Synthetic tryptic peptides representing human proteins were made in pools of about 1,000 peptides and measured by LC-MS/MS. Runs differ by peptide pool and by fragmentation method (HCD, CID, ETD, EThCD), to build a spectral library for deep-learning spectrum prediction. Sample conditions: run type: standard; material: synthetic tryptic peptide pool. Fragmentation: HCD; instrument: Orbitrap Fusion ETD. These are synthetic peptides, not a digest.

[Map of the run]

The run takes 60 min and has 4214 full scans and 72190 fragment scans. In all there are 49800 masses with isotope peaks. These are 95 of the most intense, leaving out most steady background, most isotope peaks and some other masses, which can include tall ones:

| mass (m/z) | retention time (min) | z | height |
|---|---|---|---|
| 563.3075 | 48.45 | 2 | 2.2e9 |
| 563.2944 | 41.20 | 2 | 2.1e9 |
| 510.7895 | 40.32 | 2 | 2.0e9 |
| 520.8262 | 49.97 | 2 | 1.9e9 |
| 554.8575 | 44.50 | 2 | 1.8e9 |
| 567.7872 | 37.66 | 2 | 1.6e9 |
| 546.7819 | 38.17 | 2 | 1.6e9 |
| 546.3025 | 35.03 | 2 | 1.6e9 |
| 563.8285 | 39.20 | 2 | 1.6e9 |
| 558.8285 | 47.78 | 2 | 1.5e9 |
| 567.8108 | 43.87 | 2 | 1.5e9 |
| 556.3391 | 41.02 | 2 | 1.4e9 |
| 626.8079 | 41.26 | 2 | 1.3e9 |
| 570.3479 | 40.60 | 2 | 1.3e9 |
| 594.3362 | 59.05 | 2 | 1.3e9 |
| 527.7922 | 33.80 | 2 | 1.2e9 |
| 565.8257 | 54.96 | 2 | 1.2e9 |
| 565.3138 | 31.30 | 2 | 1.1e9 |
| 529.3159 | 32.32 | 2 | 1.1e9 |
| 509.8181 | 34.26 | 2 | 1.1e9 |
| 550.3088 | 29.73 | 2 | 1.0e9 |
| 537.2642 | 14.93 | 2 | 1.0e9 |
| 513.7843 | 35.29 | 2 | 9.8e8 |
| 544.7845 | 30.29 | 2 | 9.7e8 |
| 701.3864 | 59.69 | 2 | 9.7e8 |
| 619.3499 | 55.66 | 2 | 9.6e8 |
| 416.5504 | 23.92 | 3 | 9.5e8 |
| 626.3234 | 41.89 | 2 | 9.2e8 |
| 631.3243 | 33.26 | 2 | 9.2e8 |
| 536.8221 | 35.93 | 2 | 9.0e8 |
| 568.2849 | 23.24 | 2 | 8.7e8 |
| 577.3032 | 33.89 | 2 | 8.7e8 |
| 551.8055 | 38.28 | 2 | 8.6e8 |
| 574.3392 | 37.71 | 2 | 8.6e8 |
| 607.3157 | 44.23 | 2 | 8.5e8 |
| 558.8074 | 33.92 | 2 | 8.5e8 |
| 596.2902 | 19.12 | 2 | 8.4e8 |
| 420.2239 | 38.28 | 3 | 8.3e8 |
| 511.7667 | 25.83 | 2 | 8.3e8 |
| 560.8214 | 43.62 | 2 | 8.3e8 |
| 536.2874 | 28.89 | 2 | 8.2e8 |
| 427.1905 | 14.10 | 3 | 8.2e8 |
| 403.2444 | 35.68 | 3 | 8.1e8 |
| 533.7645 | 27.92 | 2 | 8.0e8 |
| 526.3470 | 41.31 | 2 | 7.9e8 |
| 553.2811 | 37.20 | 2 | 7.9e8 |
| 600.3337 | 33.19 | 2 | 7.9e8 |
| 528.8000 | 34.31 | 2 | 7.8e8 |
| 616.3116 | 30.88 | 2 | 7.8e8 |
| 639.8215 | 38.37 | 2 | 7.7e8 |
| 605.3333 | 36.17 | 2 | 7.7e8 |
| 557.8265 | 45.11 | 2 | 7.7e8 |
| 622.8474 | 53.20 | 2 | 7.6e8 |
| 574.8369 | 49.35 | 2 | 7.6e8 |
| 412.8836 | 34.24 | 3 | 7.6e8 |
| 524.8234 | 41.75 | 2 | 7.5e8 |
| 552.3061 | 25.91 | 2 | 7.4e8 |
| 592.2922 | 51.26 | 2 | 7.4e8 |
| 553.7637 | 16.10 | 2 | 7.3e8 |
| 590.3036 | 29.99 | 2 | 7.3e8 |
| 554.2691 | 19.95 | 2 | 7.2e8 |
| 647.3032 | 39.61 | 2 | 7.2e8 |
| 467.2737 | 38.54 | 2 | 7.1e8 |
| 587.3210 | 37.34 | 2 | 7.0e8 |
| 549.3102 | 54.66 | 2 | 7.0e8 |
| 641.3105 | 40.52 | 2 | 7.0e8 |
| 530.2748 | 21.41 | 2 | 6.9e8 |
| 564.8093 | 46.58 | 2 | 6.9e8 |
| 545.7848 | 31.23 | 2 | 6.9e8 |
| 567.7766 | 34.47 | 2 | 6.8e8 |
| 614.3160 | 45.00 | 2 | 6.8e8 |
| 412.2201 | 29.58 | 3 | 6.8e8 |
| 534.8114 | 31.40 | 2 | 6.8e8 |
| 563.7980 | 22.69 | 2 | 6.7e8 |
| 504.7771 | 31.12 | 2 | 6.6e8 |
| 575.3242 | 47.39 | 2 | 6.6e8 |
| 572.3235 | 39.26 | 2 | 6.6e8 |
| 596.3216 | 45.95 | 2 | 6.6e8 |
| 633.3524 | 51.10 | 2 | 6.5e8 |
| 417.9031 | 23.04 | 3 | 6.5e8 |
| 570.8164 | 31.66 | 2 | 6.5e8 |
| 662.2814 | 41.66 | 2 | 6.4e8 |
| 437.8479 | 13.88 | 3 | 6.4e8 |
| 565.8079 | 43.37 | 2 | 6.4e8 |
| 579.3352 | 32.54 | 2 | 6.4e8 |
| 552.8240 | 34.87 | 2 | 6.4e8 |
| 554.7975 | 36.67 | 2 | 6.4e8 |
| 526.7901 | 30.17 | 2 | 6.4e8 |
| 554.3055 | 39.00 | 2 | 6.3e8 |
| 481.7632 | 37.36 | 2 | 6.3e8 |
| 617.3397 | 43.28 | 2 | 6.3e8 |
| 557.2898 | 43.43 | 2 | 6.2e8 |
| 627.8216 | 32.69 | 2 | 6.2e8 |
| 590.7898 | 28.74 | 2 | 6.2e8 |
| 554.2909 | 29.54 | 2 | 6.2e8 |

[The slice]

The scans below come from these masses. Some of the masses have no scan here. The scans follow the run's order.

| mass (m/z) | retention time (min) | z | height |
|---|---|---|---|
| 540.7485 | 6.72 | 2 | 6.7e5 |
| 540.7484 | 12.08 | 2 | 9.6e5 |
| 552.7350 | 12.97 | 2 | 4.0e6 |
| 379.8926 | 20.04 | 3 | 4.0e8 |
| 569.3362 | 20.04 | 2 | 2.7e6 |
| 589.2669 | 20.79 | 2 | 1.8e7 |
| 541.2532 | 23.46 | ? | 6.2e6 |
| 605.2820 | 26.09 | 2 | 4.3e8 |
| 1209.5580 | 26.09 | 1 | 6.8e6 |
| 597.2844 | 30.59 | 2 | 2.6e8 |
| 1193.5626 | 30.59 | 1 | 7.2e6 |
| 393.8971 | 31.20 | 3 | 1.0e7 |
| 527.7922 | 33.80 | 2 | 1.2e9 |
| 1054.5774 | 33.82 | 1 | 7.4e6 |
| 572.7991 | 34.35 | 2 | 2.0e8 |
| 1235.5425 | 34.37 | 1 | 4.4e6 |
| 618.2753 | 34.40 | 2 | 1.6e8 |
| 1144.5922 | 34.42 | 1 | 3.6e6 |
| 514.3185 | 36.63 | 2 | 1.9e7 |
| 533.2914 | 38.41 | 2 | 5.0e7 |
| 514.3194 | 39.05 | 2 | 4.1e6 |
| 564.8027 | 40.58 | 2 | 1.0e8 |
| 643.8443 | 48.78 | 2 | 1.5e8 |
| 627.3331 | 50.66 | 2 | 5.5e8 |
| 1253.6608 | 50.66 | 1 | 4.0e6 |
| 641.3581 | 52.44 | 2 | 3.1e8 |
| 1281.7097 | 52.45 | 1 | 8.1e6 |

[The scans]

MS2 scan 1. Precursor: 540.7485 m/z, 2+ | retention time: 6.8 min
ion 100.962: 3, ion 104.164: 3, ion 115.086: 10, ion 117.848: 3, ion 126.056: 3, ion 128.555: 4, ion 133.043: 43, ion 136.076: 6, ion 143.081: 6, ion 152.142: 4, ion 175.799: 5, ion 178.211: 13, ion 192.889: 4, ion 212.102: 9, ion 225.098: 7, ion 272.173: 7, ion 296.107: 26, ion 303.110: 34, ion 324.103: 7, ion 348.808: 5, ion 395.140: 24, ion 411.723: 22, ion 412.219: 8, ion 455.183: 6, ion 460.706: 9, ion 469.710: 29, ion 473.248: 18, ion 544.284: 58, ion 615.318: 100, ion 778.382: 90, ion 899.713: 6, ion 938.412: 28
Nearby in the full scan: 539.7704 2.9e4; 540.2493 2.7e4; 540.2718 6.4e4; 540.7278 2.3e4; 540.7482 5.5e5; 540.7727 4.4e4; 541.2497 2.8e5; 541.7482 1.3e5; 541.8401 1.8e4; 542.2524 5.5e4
Best candidate: AAC[Carbamidomethyl]YAANSPR - firm
Ion assignments:
mz,ion
272.173,y2
473.248,y4
544.284,y5
615.318,y6
778.382,y7
938.412,y8
469.710,y8^2
143.081,b2
303.110,b3
460.706,y8-H2O^2
115.086,a2
296.107,internal C[Carbamidomethyl]Y-CO
324.103,internal C[Carbamidomethyl]Y
395.140,internal AC[Carbamidomethyl]Y
133.043,immonium C(cam)
136.076,immonium Y

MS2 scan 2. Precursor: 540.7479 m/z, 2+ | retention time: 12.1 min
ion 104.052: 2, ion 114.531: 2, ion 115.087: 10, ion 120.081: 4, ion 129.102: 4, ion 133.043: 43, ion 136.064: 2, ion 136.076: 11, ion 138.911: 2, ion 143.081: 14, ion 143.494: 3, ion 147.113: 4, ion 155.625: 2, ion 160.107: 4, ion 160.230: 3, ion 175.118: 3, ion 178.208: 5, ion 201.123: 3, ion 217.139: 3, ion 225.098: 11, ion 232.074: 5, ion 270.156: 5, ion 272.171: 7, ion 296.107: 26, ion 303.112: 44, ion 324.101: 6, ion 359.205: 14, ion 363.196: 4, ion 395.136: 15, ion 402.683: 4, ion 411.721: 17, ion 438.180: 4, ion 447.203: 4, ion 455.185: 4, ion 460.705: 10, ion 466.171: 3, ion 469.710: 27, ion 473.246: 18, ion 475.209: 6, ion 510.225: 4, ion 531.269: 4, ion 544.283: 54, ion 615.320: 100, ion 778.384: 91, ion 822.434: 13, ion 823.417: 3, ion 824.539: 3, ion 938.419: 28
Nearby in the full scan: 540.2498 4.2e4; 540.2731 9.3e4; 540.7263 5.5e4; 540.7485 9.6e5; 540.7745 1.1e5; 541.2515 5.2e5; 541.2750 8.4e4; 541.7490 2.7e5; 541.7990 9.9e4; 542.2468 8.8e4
The same precursor as scan 1, but 5 min later. Shared peaks include that scan's b3, y2, y4, y5, y6, y7, y8 and y8^2.
Best candidate: AAC[Carbamidomethyl]YAANSPR - firm
Ion assignments:
mz,ion
175.118,y1
272.171,y2
359.205,y3
473.246,y4
544.283,y5
615.320,y6
778.384,y7
938.419,y8
469.710,y8^2
143.081,b2
303.112,b3
466.171,b4
460.705,y8-H2O^2
115.087,a2
438.180,a4
232.074,internal AC[Carbamidomethyl]
296.107,internal C[Carbamidomethyl]Y-CO
324.101,internal C[Carbamidomethyl]Y
395.136,internal AC[Carbamidomethyl]Y
133.043,immonium C(cam)
136.076,immonium Y

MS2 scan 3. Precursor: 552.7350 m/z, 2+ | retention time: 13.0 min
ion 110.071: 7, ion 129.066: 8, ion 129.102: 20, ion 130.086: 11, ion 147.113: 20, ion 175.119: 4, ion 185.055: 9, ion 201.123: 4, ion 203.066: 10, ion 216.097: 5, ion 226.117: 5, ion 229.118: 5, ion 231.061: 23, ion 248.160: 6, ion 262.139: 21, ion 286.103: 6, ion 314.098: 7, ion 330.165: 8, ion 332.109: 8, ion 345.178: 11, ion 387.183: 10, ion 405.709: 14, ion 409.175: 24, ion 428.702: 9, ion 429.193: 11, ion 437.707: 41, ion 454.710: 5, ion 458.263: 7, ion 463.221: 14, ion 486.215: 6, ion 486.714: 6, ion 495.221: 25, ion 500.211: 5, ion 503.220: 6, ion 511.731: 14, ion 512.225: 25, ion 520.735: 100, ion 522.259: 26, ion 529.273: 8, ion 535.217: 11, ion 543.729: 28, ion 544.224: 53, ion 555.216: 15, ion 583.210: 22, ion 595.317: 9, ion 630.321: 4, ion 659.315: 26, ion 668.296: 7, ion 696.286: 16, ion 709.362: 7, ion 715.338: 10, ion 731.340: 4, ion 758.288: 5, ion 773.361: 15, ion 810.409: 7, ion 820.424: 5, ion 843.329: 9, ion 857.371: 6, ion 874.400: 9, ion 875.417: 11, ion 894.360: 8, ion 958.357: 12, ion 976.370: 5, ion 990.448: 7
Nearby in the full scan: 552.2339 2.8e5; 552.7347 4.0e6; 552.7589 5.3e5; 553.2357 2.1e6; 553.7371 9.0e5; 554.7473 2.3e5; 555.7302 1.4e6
Best candidate: DDTNHIM[Oxidation]DK - firm
Ion assignments:
mz,ion
147.113,y1
262.139,y2
409.175,y3
522.259,y4
659.315,y5
330.165,y5^2
773.361,y6
387.183,y6^2
874.400,y7
437.707,y7^2
495.221,y8^2
231.061,b2
332.109,b3
583.210,b5
843.329,b7
958.357,b8
129.102,y1-H2O
130.086,y1-NH3
345.178,y3-CH4SO
458.263,y4-CH4SO
595.317,y5-CH4SO
709.362,y6-CH4SO
810.409,y7-CH4SO
405.709,y7-CH4SO^2
428.702,y7-H2O^2
429.193,y7-NH3^2
463.221,y8-CH4SO^2
486.215,y8-H2O^2
314.098,b3-H2O
894.360,b8-CH4SO
203.066,a2
555.216,a5
520.735,parent-CH4SO^2
543.729,parent-H2O^2
544.224,parent-NH3^2
216.097,internal TN
512.225,internal NHIM[Oxidation]
110.071,immonium H
486.714,y8-H2O^2 isotope

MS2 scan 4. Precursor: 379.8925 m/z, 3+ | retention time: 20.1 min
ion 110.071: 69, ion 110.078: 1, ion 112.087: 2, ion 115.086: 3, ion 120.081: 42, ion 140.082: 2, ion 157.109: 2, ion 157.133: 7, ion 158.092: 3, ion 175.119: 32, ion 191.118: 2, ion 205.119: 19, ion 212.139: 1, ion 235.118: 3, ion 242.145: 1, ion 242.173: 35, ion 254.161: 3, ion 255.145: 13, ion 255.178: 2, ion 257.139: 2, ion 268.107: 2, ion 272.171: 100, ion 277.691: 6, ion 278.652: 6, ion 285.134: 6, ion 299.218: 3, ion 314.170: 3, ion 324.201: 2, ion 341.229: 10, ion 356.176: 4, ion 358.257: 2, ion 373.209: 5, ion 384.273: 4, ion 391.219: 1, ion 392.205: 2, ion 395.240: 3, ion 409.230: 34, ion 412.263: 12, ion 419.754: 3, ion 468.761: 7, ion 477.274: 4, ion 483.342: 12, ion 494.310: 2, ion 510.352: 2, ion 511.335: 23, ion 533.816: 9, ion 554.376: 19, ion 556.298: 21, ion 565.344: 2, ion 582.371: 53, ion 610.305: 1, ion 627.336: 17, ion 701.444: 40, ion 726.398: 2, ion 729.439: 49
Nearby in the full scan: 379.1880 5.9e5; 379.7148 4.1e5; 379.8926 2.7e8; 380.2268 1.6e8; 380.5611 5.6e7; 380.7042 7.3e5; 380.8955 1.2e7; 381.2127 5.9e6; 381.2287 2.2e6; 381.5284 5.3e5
Best candidate: ALRAVAFHPR - firm
Ion assignments:
mz,ion
175.119,y1
272.171,y2
409.230,y3
205.119,y3^2
556.298,y4
278.652,y4^2
627.336,y5
314.170,y5^2
726.398,y6
477.274,y8^2
533.816,y9^2
341.229,b3
412.263,b4
511.335,b5
582.371,b6
729.439,b7
157.109,y1-H2O
158.092,y1-NH3
254.161,y2-H2O
255.145,y2-NH3
391.219,y3-H2O
392.205,y3-NH3
610.305,y5-NH3
468.761,y8-NH3^2
324.201,b3-NH3
395.240,b4-NH3
494.310,b5-NH3
565.344,b6-NH3
157.133,a2
384.273,a4
483.342,a5
554.376,a6
701.444,a7
235.118,internal HP
242.145,internal AVA
257.139,internal FH-CO
285.134,internal FH
356.176,internal AFH
110.071,immonium H
112.087,immonium R-NH3
120.081,immonium F

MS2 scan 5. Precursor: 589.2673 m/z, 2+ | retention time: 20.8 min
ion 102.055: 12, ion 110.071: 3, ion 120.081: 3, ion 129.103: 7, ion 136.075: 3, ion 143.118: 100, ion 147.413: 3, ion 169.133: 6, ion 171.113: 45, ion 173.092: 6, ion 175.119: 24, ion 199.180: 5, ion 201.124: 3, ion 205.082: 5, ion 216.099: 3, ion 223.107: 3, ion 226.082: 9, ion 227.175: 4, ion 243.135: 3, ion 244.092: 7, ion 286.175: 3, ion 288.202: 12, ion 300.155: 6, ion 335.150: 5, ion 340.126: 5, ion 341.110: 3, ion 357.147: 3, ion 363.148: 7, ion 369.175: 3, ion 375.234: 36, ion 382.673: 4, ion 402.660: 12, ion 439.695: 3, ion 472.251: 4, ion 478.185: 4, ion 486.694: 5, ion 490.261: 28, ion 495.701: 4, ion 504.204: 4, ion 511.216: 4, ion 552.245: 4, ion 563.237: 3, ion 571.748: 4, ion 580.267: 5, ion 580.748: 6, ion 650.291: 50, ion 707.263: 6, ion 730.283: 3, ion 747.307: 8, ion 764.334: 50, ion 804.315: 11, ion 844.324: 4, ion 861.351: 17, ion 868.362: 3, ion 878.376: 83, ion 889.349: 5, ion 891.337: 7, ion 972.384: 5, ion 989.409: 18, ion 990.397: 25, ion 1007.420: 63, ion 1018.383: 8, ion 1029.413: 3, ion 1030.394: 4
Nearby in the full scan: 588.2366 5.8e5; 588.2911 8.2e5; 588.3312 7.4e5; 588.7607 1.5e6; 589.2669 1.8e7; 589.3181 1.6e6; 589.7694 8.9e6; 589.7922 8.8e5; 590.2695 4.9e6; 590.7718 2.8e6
Best candidate: GLENNC[Carbamidomethyl]DSLR - firm
Ion assignments:
mz,ion
175.119,y1
288.202,y2
375.234,y3
490.261,y4
650.291,y5
764.334,y6
382.673,y6^2
878.376,y7
439.695,y7^2
1007.420,y8
171.113,b2
300.155,b3
472.251,y4-H2O
747.307,y6-NH3
861.351,y7-NH3
989.409,y8-H2O
990.397,y8-NH3
495.701,y8-NH3^2
552.245,y9-NH3^2
511.216,b5-NH3
143.118,a2
580.748,parent-NH3^2
201.124,internal SL
216.099,internal EN-CO
226.082,internal EN-H2O
243.135,internal LE
244.092,internal EN
102.055,immonium E
Probably co-isolated: TALSPPC[Carbamidomethyl]DC[Carbamidomethyl]R (2+), giving b2 173.092, b3 286.175, y2 335.150, y5 707.263, y6 804.315, y7 891.337

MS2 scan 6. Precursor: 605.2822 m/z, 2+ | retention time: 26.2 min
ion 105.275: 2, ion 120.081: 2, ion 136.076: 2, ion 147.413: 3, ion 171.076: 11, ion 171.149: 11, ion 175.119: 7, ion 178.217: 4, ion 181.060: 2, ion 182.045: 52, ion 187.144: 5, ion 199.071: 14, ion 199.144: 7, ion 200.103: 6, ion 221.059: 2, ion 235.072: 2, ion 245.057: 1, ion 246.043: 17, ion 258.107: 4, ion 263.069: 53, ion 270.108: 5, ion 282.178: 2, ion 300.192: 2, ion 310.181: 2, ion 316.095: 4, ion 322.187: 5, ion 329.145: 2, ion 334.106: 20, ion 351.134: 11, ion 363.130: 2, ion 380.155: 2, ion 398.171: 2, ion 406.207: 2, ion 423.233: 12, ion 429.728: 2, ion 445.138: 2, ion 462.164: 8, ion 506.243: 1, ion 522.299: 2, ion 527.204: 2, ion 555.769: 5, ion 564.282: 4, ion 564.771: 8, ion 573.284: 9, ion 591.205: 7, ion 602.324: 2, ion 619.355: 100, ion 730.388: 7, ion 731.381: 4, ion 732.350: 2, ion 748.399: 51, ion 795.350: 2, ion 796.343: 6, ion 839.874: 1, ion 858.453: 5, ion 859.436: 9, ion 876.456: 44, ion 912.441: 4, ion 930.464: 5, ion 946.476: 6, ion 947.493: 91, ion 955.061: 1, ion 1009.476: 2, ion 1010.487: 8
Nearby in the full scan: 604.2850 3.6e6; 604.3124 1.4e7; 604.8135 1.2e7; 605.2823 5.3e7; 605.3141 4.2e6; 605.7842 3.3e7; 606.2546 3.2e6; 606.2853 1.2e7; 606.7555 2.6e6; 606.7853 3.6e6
Best candidate: DM[Oxidation]AQEPVTFR - firm
Ion assignments:
mz,ion
175.119,y1
322.187,y2
423.233,y3
522.299,y4
619.355,y5
310.181,y5^2
748.399,y6
876.456,y7
947.493,y8
263.069,b2
334.106,b3
462.164,b4
591.205,b5
406.207,y3-NH3
602.324,y5-NH3
730.388,y6-H2O
858.453,y7-H2O
859.436,y7-NH3
429.728,y7-H2O^2
930.464,y8-NH3
199.071,b2-CH4SO
245.057,b2-H2O
270.108,b3-CH4SO
316.095,b3-H2O
398.171,b4-CH4SO
445.138,b4-NH3
527.204,b5-CH4SO
235.072,a2
573.284,parent-CH4SO^2
200.103,internal AQ
258.107,internal QE
329.145,internal AQE
120.081,immonium F
731.381,y6-H2O isotope

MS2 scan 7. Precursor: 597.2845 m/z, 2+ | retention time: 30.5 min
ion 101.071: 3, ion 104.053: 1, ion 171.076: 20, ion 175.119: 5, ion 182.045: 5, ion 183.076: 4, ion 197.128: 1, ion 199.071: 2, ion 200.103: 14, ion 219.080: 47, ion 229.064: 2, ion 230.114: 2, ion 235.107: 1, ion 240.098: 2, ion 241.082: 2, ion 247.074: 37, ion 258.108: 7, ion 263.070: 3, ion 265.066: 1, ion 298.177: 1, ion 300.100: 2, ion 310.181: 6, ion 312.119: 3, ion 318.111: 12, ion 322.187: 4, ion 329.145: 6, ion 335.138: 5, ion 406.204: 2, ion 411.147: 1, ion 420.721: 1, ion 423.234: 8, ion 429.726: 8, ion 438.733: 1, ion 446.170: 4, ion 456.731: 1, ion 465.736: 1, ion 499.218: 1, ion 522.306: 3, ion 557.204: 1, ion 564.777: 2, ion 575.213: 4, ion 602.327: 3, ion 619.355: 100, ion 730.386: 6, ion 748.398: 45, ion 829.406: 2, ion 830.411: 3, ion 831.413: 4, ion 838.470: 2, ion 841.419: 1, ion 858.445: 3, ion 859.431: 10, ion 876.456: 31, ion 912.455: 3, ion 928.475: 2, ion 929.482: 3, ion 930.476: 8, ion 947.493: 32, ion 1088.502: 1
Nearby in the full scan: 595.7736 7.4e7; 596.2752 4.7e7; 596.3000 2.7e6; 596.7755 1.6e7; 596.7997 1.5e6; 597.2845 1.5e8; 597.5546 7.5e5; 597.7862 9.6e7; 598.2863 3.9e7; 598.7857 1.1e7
Compared with scan 6, the neutral mass is about 16.00 Da lighter. Shared peaks include that scan's y2, y3, y4, y5, y5^2, y6, y7 and y8. Moved by the same mass: scan 6's b2 to 247.074, b3 to 318.111, b4 to 446.170, b5 to 575.213.
Best candidate: DMAQEPVTFR - firm
Ion assignments:
mz,ion
175.119,y1
322.187,y2
423.234,y3
522.306,y4
619.355,y5
310.181,y5^2
748.398,y6
876.456,y7
438.733,y7^2
947.493,y8
247.074,b2
318.111,b3
446.170,b4
575.213,b5
406.204,y3-NH3
602.327,y5-NH3
730.386,y6-H2O
858.445,y7-H2O
859.431,y7-NH3
429.726,y7-H2O^2
929.482,y8-H2O
465.736,y8-NH3^2
229.064,b2-H2O
300.100,b3-H2O
557.204,b5-H2O
219.080,a2
197.128,internal PV
200.103,internal AQ
230.114,internal QE-CO
240.098,internal QE-H2O
258.108,internal QE
298.177,internal PVT
329.145,internal AQE
101.071,immonium Q
104.053,immonium M

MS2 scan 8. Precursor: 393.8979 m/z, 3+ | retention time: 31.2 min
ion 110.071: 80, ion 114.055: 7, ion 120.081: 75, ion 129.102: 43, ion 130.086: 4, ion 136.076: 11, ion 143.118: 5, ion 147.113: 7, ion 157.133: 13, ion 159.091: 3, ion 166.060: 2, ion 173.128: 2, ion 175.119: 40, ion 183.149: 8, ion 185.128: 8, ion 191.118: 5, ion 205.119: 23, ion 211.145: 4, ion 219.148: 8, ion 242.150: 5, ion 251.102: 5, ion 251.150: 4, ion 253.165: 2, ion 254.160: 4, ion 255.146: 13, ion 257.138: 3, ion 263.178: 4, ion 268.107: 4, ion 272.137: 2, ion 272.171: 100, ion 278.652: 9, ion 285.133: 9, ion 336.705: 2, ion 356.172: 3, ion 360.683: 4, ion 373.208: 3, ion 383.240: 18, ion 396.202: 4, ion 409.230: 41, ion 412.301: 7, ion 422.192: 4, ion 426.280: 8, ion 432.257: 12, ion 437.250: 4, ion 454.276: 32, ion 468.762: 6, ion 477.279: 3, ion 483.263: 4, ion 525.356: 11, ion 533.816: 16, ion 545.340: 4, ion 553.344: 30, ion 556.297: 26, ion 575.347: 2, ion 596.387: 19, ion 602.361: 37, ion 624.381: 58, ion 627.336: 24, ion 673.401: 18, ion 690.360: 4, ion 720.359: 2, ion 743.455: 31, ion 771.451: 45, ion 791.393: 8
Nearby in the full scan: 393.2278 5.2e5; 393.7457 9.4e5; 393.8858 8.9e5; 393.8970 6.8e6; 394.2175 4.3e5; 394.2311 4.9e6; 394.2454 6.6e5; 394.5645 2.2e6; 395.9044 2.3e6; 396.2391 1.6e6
Relative to scan 4, this peptide measures about 42.02 Da heavier. Shared peaks include that scan's y2, y3, y3^2, y4, y4^2, y5, y8^2 and y9^2. Shifted by that mass: scan 4's b3 to 383.240, b4 to 454.276, b5 to 553.344, b6 to 624.381, b7 to 771.451.
Best candidate: [Acetyl]-ALRAVAFHPR - good
Ion assignments:
mz,ion
175.119,y1
272.171,y2
409.230,y3
205.119,y3^2
556.297,y4
278.652,y4^2
627.336,y5
477.279,y8^2
533.816,y9^2
114.055,b1
383.240,b3
454.276,b4
553.344,b5
624.381,b6
771.451,b7
254.160,y2-H2O
255.146,y2-NH3
468.762,y8-NH3^2
437.250,b4-NH3
426.280,a4
525.356,a5
596.387,a6
743.455,a7
242.150,internal AVA
257.138,internal FH-CO
285.133,internal FH
356.172,internal AFH
110.071,immonium H
120.081,immonium F

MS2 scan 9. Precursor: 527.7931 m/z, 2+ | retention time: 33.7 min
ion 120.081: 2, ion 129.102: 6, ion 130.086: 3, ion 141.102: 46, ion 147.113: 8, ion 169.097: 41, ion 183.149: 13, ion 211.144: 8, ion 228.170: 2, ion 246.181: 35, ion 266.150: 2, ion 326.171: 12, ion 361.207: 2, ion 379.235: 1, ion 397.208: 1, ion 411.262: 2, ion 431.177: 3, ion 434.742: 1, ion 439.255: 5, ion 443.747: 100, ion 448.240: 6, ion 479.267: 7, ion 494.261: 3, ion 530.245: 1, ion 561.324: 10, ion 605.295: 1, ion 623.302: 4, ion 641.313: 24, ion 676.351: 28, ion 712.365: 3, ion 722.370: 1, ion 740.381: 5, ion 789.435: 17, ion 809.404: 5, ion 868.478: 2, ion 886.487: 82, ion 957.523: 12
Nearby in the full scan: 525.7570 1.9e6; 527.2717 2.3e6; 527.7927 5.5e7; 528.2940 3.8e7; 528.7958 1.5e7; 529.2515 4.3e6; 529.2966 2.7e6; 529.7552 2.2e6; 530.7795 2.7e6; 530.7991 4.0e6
Best candidate: PAPLDLSDVK - firm
Ion assignments:
mz,ion
147.113,y1
246.181,y2
361.207,y3
448.240,y4
561.324,y5
676.351,y6
789.435,y7
886.487,y8
443.747,y8^2
957.523,y9
479.267,y9^2
169.097,b2
266.150,b3
379.235,b4
494.261,b5
809.404,b8
129.102,y1-H2O
130.086,y1-NH3
228.170,y2-H2O
868.478,y8-H2O
434.742,y8-H2O^2
141.102,a2
183.149,internal PL-CO
211.144,internal PL
326.171,internal PLD
397.208,internal APLD
431.177,internal DLSD
439.255,internal PLDL
641.313,internal PLDLSD

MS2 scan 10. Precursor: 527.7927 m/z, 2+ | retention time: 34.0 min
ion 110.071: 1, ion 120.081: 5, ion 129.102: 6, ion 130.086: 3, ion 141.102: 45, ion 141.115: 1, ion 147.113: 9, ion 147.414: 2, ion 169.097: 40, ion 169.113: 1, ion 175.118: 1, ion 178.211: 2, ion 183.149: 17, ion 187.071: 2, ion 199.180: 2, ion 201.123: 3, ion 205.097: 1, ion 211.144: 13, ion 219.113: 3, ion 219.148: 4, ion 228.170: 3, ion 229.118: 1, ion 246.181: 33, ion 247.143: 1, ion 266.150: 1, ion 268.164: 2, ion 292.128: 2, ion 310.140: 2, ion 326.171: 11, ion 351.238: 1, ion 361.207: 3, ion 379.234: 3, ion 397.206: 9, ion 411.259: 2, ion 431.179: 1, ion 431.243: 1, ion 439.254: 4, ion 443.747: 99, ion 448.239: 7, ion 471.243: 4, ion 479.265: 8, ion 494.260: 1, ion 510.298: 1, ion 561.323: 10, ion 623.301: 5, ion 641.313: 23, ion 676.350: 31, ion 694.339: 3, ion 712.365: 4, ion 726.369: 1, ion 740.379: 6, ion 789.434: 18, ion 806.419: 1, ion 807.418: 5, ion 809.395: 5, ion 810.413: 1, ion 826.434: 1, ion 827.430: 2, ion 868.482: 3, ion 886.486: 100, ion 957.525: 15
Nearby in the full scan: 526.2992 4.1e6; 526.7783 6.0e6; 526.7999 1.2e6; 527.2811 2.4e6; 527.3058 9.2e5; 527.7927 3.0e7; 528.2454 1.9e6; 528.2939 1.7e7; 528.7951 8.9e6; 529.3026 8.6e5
Same precursor as scan 9 and at about the same time. The peaks in common include scan 9's y4, y5, y6, y7, y8, y8^2, y9 and y9^2.
Best candidate: PAPLDLSDVK - firm
Ion assignments:
mz,ion
147.113,y1
246.181,y2
361.207,y3
448.239,y4
561.323,y5
676.350,y6
789.434,y7
886.486,y8
443.747,y8^2
957.525,y9
479.265,y9^2
169.097,b2
266.150,b3
379.234,b4
494.260,b5
809.395,b8
129.102,y1-H2O
130.086,y1-NH3
228.170,y2-H2O
868.482,y8-H2O
141.102,a2
351.238,a4
183.149,internal PL-CO
201.123,internal LS
211.144,internal PL
229.118,internal LD
326.171,internal PLD
397.206,internal APLD
431.179,internal DLSD
439.254,internal PLDL
641.313,internal PLDLSD

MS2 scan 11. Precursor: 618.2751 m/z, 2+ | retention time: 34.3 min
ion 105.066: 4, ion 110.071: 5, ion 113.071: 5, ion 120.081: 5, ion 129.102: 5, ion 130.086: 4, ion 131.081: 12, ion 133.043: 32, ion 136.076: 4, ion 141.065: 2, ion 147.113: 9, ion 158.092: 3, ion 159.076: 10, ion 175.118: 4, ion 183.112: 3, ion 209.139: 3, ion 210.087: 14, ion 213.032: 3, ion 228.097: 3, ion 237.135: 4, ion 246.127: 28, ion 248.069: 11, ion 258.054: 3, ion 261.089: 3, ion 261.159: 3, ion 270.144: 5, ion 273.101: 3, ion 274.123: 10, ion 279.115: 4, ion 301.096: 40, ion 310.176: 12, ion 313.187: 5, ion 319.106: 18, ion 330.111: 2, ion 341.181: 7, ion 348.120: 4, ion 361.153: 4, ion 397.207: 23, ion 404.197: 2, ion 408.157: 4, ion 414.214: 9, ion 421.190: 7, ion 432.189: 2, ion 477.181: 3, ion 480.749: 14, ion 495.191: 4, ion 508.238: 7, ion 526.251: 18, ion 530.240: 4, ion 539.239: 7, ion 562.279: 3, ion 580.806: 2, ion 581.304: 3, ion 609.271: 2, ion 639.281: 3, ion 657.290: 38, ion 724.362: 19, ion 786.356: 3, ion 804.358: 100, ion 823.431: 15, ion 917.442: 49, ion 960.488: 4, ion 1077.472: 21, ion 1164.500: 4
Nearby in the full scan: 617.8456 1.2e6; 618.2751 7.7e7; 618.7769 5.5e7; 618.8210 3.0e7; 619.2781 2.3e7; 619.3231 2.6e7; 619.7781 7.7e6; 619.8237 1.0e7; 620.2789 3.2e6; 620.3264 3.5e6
Best candidate: ASC[Carbamidomethyl]LFMESYK - firm
Ion assignments:
mz,ion
147.113,y1
310.176,y2
397.207,y3
526.251,y4
657.290,y5
804.358,y6
917.442,y7
1077.472,y8
539.239,y8^2
1164.500,y9
159.076,b2
319.106,b3
432.189,b4
129.102,y1-H2O
130.086,y1-NH3
508.238,y4-H2O
639.281,y5-H2O
141.065,b2-H2O
301.096,b3-H2O
131.081,a2
404.197,a4
609.271,parent-H2O^2
246.127,internal C[Carbamidomethyl]L-CO
248.069,internal SC[Carbamidomethyl]
261.089,internal ME
261.159,internal LF
274.123,internal C[Carbamidomethyl]L
279.115,internal FM
330.111,internal MES-H2O
348.120,internal MES
361.153,internal SC[Carbamidomethyl]L
408.157,internal FME
421.190,internal C[Carbamidomethyl]LF
495.191,internal FMES
120.081,immonium F
133.043,immonium C(cam)
136.076,immonium Y
Probably co-isolated: LYHVSISFDR (2+), giving y1 175.118, b3 414.214, y6 724.362, y7 823.431, y8 960.488

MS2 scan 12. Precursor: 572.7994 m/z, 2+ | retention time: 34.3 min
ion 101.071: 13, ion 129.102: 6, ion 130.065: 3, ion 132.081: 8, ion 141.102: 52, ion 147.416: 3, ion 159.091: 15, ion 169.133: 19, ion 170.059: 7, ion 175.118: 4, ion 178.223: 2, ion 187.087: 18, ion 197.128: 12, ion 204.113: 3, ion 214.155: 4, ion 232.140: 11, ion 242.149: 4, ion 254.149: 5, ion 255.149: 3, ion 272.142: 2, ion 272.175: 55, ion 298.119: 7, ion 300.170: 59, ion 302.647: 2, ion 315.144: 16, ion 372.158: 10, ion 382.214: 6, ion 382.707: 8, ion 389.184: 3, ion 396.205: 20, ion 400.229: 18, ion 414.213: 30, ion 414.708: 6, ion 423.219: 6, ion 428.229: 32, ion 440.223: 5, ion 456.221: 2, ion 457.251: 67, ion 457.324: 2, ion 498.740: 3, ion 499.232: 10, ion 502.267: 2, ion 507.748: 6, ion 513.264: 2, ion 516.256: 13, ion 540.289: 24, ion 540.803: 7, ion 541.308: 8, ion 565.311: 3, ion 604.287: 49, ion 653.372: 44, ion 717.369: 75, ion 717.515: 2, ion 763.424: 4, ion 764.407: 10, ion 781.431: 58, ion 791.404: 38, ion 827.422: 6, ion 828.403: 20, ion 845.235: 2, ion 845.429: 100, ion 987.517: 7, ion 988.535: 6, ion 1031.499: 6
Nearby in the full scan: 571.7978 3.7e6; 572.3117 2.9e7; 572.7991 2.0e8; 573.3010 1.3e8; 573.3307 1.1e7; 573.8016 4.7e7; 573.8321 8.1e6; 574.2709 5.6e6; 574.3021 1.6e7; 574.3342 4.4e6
Best candidate: LWQLM[Oxidation]GPAGR - firm
Ion assignments:
mz,ion
175.118,y1
232.140,y2
400.229,y4
457.251,y5
604.287,y6
302.647,y6^2
717.369,y7
845.429,y8
423.219,y8^2
1031.499,y9
516.256,y9^2
300.170,b2
428.229,b3
541.308,b4
382.214,y4-H2O
440.223,y5-NH3
540.289,y6-CH4SO
653.372,y7-CH4SO
781.431,y8-CH4SO
828.403,y8-NH3
414.708,y8-NH3^2
507.748,y9-NH3^2
272.175,a2
540.803,parent-CH4SO^2
214.155,internal QL-CO
242.149,internal QL
315.144,internal WQ
389.184,internal QLM[Oxidation]
101.071,immonium Q
159.091,immonium W

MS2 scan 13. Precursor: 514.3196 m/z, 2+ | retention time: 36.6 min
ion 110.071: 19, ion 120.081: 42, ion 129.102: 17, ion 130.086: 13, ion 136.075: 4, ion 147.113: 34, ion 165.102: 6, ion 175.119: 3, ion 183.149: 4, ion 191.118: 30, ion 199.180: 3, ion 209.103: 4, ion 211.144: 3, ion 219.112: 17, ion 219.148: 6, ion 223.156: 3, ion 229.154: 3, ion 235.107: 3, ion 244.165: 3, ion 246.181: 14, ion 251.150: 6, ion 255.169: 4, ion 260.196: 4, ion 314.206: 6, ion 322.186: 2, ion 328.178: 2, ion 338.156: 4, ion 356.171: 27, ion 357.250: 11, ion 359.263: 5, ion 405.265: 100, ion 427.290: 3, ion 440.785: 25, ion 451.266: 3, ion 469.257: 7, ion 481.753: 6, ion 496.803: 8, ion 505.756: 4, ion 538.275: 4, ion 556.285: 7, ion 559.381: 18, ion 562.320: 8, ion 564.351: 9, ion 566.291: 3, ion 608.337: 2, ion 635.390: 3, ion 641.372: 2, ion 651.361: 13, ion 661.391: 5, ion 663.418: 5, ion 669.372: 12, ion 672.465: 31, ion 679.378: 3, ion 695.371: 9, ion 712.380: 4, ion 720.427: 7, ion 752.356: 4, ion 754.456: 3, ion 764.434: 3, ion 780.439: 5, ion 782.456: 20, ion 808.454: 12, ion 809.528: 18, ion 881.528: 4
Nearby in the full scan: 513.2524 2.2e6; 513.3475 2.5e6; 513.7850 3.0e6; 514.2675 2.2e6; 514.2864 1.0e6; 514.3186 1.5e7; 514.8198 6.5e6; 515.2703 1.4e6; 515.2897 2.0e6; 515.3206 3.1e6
Best candidate: FAHLSILVK - firm
Ion assignments:
mz,ion
147.113,y1
246.181,y2
359.263,y3
559.381,y5
672.465,y6
809.528,y7
405.265,y7^2
440.785,y8^2
219.112,b2
356.171,b3
469.257,b4
556.285,b5
669.372,b6
782.456,b7
881.528,b8
129.102,y1-H2O
130.086,y1-NH3
229.154,y2-NH3
538.275,b5-H2O
651.361,b6-H2O
191.118,a2
328.178,a3
641.372,a6
754.456,a7
209.103,internal AH
223.156,internal HL-CO
251.150,internal HL
314.206,internal LSI
322.186,internal AHL
427.290,internal LSIL
451.266,internal HLSI
110.071,immonium H
120.081,immonium F

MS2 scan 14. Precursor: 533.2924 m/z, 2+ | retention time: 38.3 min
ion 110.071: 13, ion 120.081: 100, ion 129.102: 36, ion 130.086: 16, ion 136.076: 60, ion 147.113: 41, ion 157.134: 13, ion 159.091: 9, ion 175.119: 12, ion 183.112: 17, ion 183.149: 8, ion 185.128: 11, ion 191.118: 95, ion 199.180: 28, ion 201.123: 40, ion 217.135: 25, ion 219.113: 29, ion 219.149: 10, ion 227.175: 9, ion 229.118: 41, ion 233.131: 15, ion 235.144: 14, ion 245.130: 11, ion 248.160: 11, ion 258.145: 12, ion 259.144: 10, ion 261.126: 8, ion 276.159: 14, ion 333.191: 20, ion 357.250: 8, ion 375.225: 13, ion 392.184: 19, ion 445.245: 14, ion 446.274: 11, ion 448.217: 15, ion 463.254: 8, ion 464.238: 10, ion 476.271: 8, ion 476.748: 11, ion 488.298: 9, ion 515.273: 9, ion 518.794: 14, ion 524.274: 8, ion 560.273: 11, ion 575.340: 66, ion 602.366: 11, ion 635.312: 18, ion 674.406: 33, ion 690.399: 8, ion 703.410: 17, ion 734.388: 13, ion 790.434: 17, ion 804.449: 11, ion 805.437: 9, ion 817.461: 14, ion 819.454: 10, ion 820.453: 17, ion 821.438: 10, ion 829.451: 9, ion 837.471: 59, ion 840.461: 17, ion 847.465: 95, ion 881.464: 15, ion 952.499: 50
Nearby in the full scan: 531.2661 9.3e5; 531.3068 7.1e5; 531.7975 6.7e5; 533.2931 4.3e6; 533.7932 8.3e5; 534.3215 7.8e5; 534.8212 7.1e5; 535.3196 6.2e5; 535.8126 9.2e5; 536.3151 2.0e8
Best candidate: unassigned

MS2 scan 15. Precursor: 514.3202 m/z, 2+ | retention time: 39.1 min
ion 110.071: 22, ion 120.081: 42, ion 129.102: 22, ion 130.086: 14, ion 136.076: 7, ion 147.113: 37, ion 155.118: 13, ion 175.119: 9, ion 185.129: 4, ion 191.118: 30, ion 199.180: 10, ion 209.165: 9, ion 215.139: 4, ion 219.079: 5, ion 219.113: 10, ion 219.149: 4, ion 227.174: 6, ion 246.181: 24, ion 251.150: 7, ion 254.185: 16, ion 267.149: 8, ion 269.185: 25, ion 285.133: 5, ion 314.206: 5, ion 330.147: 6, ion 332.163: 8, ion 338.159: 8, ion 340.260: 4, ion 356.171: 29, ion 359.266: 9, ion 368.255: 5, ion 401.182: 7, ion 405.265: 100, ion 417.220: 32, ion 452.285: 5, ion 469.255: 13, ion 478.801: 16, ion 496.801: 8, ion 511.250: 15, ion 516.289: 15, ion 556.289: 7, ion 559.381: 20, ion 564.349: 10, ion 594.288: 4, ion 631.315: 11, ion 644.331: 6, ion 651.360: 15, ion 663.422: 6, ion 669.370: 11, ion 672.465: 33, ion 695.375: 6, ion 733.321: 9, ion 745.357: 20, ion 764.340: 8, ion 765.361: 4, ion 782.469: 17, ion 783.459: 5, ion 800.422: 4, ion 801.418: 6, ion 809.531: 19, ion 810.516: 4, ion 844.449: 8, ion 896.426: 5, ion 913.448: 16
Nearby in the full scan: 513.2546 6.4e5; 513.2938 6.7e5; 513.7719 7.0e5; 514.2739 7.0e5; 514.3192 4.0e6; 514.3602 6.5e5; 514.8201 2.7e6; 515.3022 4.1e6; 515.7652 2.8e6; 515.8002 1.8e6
Same precursor as scan 13, but 2 min later. Recurring here: scan 13's b6, y1, y2, y3, y5, y6, y7 and y7^2.
Best candidate: FAHLSILVK - firm
Ion assignments:
mz,ion
147.113,y1
246.181,y2
359.266,y3
559.381,y5
672.465,y6
809.531,y7
405.265,y7^2
219.113,b2
356.171,b3
469.255,b4
556.289,b5
669.370,b6
129.102,y1-H2O
130.086,y1-NH3
338.159,b3-H2O
651.360,b6-H2O
191.118,a2
199.180,internal IL-CO
227.174,internal IL
251.150,internal HL
314.206,internal LSI
110.071,immonium H
120.081,immonium F

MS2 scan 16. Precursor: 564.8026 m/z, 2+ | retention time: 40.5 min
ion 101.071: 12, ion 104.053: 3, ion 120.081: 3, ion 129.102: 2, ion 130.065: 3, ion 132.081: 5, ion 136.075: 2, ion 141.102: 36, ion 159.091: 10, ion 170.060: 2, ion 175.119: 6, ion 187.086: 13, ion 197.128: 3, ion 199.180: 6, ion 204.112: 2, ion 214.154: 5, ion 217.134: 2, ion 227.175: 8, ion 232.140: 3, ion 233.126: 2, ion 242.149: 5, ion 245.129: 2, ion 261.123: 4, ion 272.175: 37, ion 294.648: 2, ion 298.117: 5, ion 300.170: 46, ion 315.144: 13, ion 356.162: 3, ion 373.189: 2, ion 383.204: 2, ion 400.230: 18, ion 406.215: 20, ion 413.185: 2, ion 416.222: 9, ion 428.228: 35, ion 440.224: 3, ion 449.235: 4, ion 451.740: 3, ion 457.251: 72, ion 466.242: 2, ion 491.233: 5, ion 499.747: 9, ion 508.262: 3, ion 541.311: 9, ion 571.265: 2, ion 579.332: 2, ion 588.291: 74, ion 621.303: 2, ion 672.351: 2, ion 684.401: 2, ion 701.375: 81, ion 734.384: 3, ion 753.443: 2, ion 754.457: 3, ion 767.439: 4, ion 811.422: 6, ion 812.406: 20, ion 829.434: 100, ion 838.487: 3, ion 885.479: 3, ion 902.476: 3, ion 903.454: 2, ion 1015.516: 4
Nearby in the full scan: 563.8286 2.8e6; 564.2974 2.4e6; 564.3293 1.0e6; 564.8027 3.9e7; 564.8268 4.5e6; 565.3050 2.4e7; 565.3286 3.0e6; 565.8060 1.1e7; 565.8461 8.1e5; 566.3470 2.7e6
Against scan 12, this peptide measures about 15.99 Da lighter. Shared peaks include scan 12's b2, b3, b4, y1, y2, y4 and y5. Moved by the same mass, divided by the ion's charge: scan 12's y6 to 588.291, y6^2 to 294.648, y7 to 701.375, y8 to 829.434, y9 to 1015.516.
Best candidate: LWQLMGPAGR - firm
Ion assignments:
mz,ion
175.119,y1
232.140,y2
400.230,y4
457.251,y5
588.291,y6
294.648,y6^2
701.375,y7
829.434,y8
1015.516,y9
508.262,y9^2
300.170,b2
428.228,b3
541.311,b4
672.351,b5
383.204,y4-NH3
440.224,y5-NH3
571.265,y6-NH3
812.406,y8-NH3
499.747,y9-NH3^2
272.175,a2
214.154,internal QL-CO
217.134,internal LM-CO
242.149,internal QL
245.129,internal LM
315.144,internal WQ
373.189,internal QLM
101.071,immonium Q
104.053,immonium M
159.091,immonium W

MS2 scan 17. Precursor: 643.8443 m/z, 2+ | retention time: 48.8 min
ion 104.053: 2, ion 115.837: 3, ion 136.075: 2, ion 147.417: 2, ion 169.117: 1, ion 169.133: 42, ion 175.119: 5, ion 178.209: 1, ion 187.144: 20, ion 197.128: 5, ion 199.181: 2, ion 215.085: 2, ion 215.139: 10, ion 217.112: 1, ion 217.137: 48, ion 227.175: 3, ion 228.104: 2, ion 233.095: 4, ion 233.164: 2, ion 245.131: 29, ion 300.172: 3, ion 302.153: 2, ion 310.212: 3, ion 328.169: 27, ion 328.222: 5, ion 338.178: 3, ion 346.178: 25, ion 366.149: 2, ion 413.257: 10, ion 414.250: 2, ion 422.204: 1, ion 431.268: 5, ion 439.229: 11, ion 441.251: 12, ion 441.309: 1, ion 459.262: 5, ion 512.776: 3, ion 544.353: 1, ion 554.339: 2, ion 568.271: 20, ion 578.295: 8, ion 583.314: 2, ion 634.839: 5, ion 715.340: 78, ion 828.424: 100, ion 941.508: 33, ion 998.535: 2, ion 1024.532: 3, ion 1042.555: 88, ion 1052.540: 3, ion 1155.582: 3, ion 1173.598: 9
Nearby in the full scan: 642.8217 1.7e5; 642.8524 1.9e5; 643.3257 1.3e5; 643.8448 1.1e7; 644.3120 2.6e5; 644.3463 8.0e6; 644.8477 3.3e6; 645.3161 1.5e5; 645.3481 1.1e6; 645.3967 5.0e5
Best candidate: LMTILFETYR - firm
Ion assignments:
mz,ion
175.119,y1
338.178,y2
439.229,y3
568.271,y4
715.340,y5
828.424,y6
941.508,y7
1042.555,y8
1173.598,y9
245.131,b2
346.178,b3
459.262,b4
422.204,y3-NH3
512.776,y8-H2O^2
1155.582,y9-H2O
578.295,y9-H2O^2
328.169,b3-H2O
441.251,b4-H2O
554.339,b5-H2O
217.137,a2
431.268,a4
634.839,parent-H2O^2
187.144,internal TI-CO
197.128,internal TI-H2O
199.181,internal IL-CO
215.085,internal MT-H2O
215.139,internal TI
227.175,internal IL
233.095,internal MT
310.212,internal TIL-H2O
328.222,internal TIL
104.053,immonium M
136.075,immonium Y

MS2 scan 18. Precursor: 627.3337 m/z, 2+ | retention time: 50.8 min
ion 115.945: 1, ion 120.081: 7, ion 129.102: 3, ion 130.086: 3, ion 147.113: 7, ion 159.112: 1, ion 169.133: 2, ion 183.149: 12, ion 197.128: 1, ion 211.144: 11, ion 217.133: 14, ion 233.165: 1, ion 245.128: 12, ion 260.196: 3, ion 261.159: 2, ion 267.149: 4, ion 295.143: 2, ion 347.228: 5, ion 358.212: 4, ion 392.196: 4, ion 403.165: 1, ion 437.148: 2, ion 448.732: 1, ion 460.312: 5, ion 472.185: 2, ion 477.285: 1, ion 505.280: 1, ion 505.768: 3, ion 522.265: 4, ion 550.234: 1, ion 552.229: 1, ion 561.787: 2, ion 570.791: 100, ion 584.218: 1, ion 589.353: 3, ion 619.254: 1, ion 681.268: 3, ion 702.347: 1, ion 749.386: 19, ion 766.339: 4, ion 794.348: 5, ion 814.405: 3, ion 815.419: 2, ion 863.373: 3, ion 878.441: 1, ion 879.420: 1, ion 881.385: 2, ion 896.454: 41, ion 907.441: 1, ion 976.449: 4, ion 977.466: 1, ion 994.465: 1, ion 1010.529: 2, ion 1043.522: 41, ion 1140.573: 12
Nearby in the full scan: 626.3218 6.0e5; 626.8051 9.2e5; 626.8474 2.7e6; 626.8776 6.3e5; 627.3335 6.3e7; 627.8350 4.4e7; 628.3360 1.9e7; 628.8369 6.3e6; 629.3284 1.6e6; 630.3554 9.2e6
Best candidate: LPFFC[Carbamidomethyl]ELSIK - firm
Ion assignments:
mz,ion
147.113,y1
260.196,y2
347.228,y3
460.312,y4
589.353,y5
749.386,y6
896.454,y7
448.732,y7^2
1043.522,y8
522.265,y8^2
1140.573,y9
570.791,y9^2
211.144,b2
358.212,b3
505.280,b4
794.348,b6
907.441,b7
994.465,b8
129.102,y1-H2O
130.086,y1-NH3
878.441,y7-H2O
879.420,y7-NH3
561.787,y9-H2O^2
183.149,a2
477.285,a4
217.133,internal PF-CO
245.128,internal PF
267.149,internal FF-CO
295.143,internal FF
392.196,internal PFF
403.165,internal C[Carbamidomethyl]EL
437.148,internal FC[Carbamidomethyl]E
550.234,internal FC[Carbamidomethyl]EL
552.229,internal PFFC[Carbamidomethyl]
584.218,internal FFC[Carbamidomethyl]E
681.268,internal PFFC[Carbamidomethyl]E
120.081,immonium F

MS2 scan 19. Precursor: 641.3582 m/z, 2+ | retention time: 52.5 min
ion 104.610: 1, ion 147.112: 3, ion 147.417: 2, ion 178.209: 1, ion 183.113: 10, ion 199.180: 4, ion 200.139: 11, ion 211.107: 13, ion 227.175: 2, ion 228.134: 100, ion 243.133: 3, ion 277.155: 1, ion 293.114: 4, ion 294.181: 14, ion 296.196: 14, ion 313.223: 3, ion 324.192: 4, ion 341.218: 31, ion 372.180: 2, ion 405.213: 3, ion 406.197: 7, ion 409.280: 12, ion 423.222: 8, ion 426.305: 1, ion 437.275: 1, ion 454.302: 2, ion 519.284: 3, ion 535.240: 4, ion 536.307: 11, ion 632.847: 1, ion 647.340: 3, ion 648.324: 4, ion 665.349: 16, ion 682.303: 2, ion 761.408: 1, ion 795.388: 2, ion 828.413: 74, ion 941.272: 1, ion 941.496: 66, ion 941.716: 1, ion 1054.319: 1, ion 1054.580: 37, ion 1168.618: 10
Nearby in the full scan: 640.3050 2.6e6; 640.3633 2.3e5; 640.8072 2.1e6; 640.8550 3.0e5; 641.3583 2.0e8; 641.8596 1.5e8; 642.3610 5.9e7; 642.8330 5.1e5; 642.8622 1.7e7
Best candidate: LNILYELEFK - firm
Ion assignments:
mz,ion
147.112,y1
294.181,y2
423.222,y3
536.307,y4
665.349,y5
828.413,y6
941.496,y7
1054.580,y8
1168.618,y9
228.134,b2
341.218,b3
454.302,b4
277.155,y2-NH3
405.213,y3-H2O
406.197,y3-NH3
519.284,y4-NH3
647.340,y5-H2O
648.324,y5-NH3
211.107,b2-NH3
324.192,b3-NH3
437.275,b4-NH3
200.139,a2
313.223,a3
426.305,a4
632.847,parent-NH3^2
199.180,internal IL-CO
227.175,internal IL
243.133,internal EL
293.114,internal YE
372.180,internal ELE
535.240,internal YELE

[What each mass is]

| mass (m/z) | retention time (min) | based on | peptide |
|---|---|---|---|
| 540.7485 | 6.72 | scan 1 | AAC[Carbamidomethyl]YAANSPR |
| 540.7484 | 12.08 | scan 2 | AAC[Carbamidomethyl]YAANSPR |
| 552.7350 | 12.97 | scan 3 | DDTNHIM[Oxidation]DK |
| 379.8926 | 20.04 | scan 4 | ALRAVAFHPR |
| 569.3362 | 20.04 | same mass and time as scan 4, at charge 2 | ALRAVAFHPR |
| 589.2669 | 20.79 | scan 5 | GLENNC[Carbamidomethyl]DSLR |
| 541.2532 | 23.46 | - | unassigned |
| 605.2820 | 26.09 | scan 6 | DM[Oxidation]AQEPVTFR |
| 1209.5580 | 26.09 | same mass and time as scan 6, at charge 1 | DM[Oxidation]AQEPVTFR |
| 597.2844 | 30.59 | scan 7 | DMAQEPVTFR |
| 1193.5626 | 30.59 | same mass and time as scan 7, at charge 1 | DMAQEPVTFR |
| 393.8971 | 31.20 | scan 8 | [Acetyl]-ALRAVAFHPR |
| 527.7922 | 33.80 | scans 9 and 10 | PAPLDLSDVK |
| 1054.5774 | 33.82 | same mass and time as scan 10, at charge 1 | PAPLDLSDVK |
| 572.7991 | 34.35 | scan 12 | LWQLM[Oxidation]GPAGR |
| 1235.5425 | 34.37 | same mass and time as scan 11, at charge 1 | ASC[Carbamidomethyl]LFMESYK |
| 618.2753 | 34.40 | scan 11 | ASC[Carbamidomethyl]LFMESYK |
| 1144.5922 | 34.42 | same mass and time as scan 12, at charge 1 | LWQLM[Oxidation]GPAGR |
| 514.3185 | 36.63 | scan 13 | FAHLSILVK |
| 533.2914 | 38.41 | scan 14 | unassigned |
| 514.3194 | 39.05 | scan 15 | FAHLSILVK |
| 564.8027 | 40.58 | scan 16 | LWQLMGPAGR |
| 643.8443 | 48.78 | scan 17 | LMTILFETYR |
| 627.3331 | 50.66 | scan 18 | LPFFC[Carbamidomethyl]ELSIK |
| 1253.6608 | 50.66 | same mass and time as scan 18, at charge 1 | LPFFC[Carbamidomethyl]ELSIK |
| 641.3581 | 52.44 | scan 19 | LNILYELEFK |
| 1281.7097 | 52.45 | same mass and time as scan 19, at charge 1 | LNILYELEFK |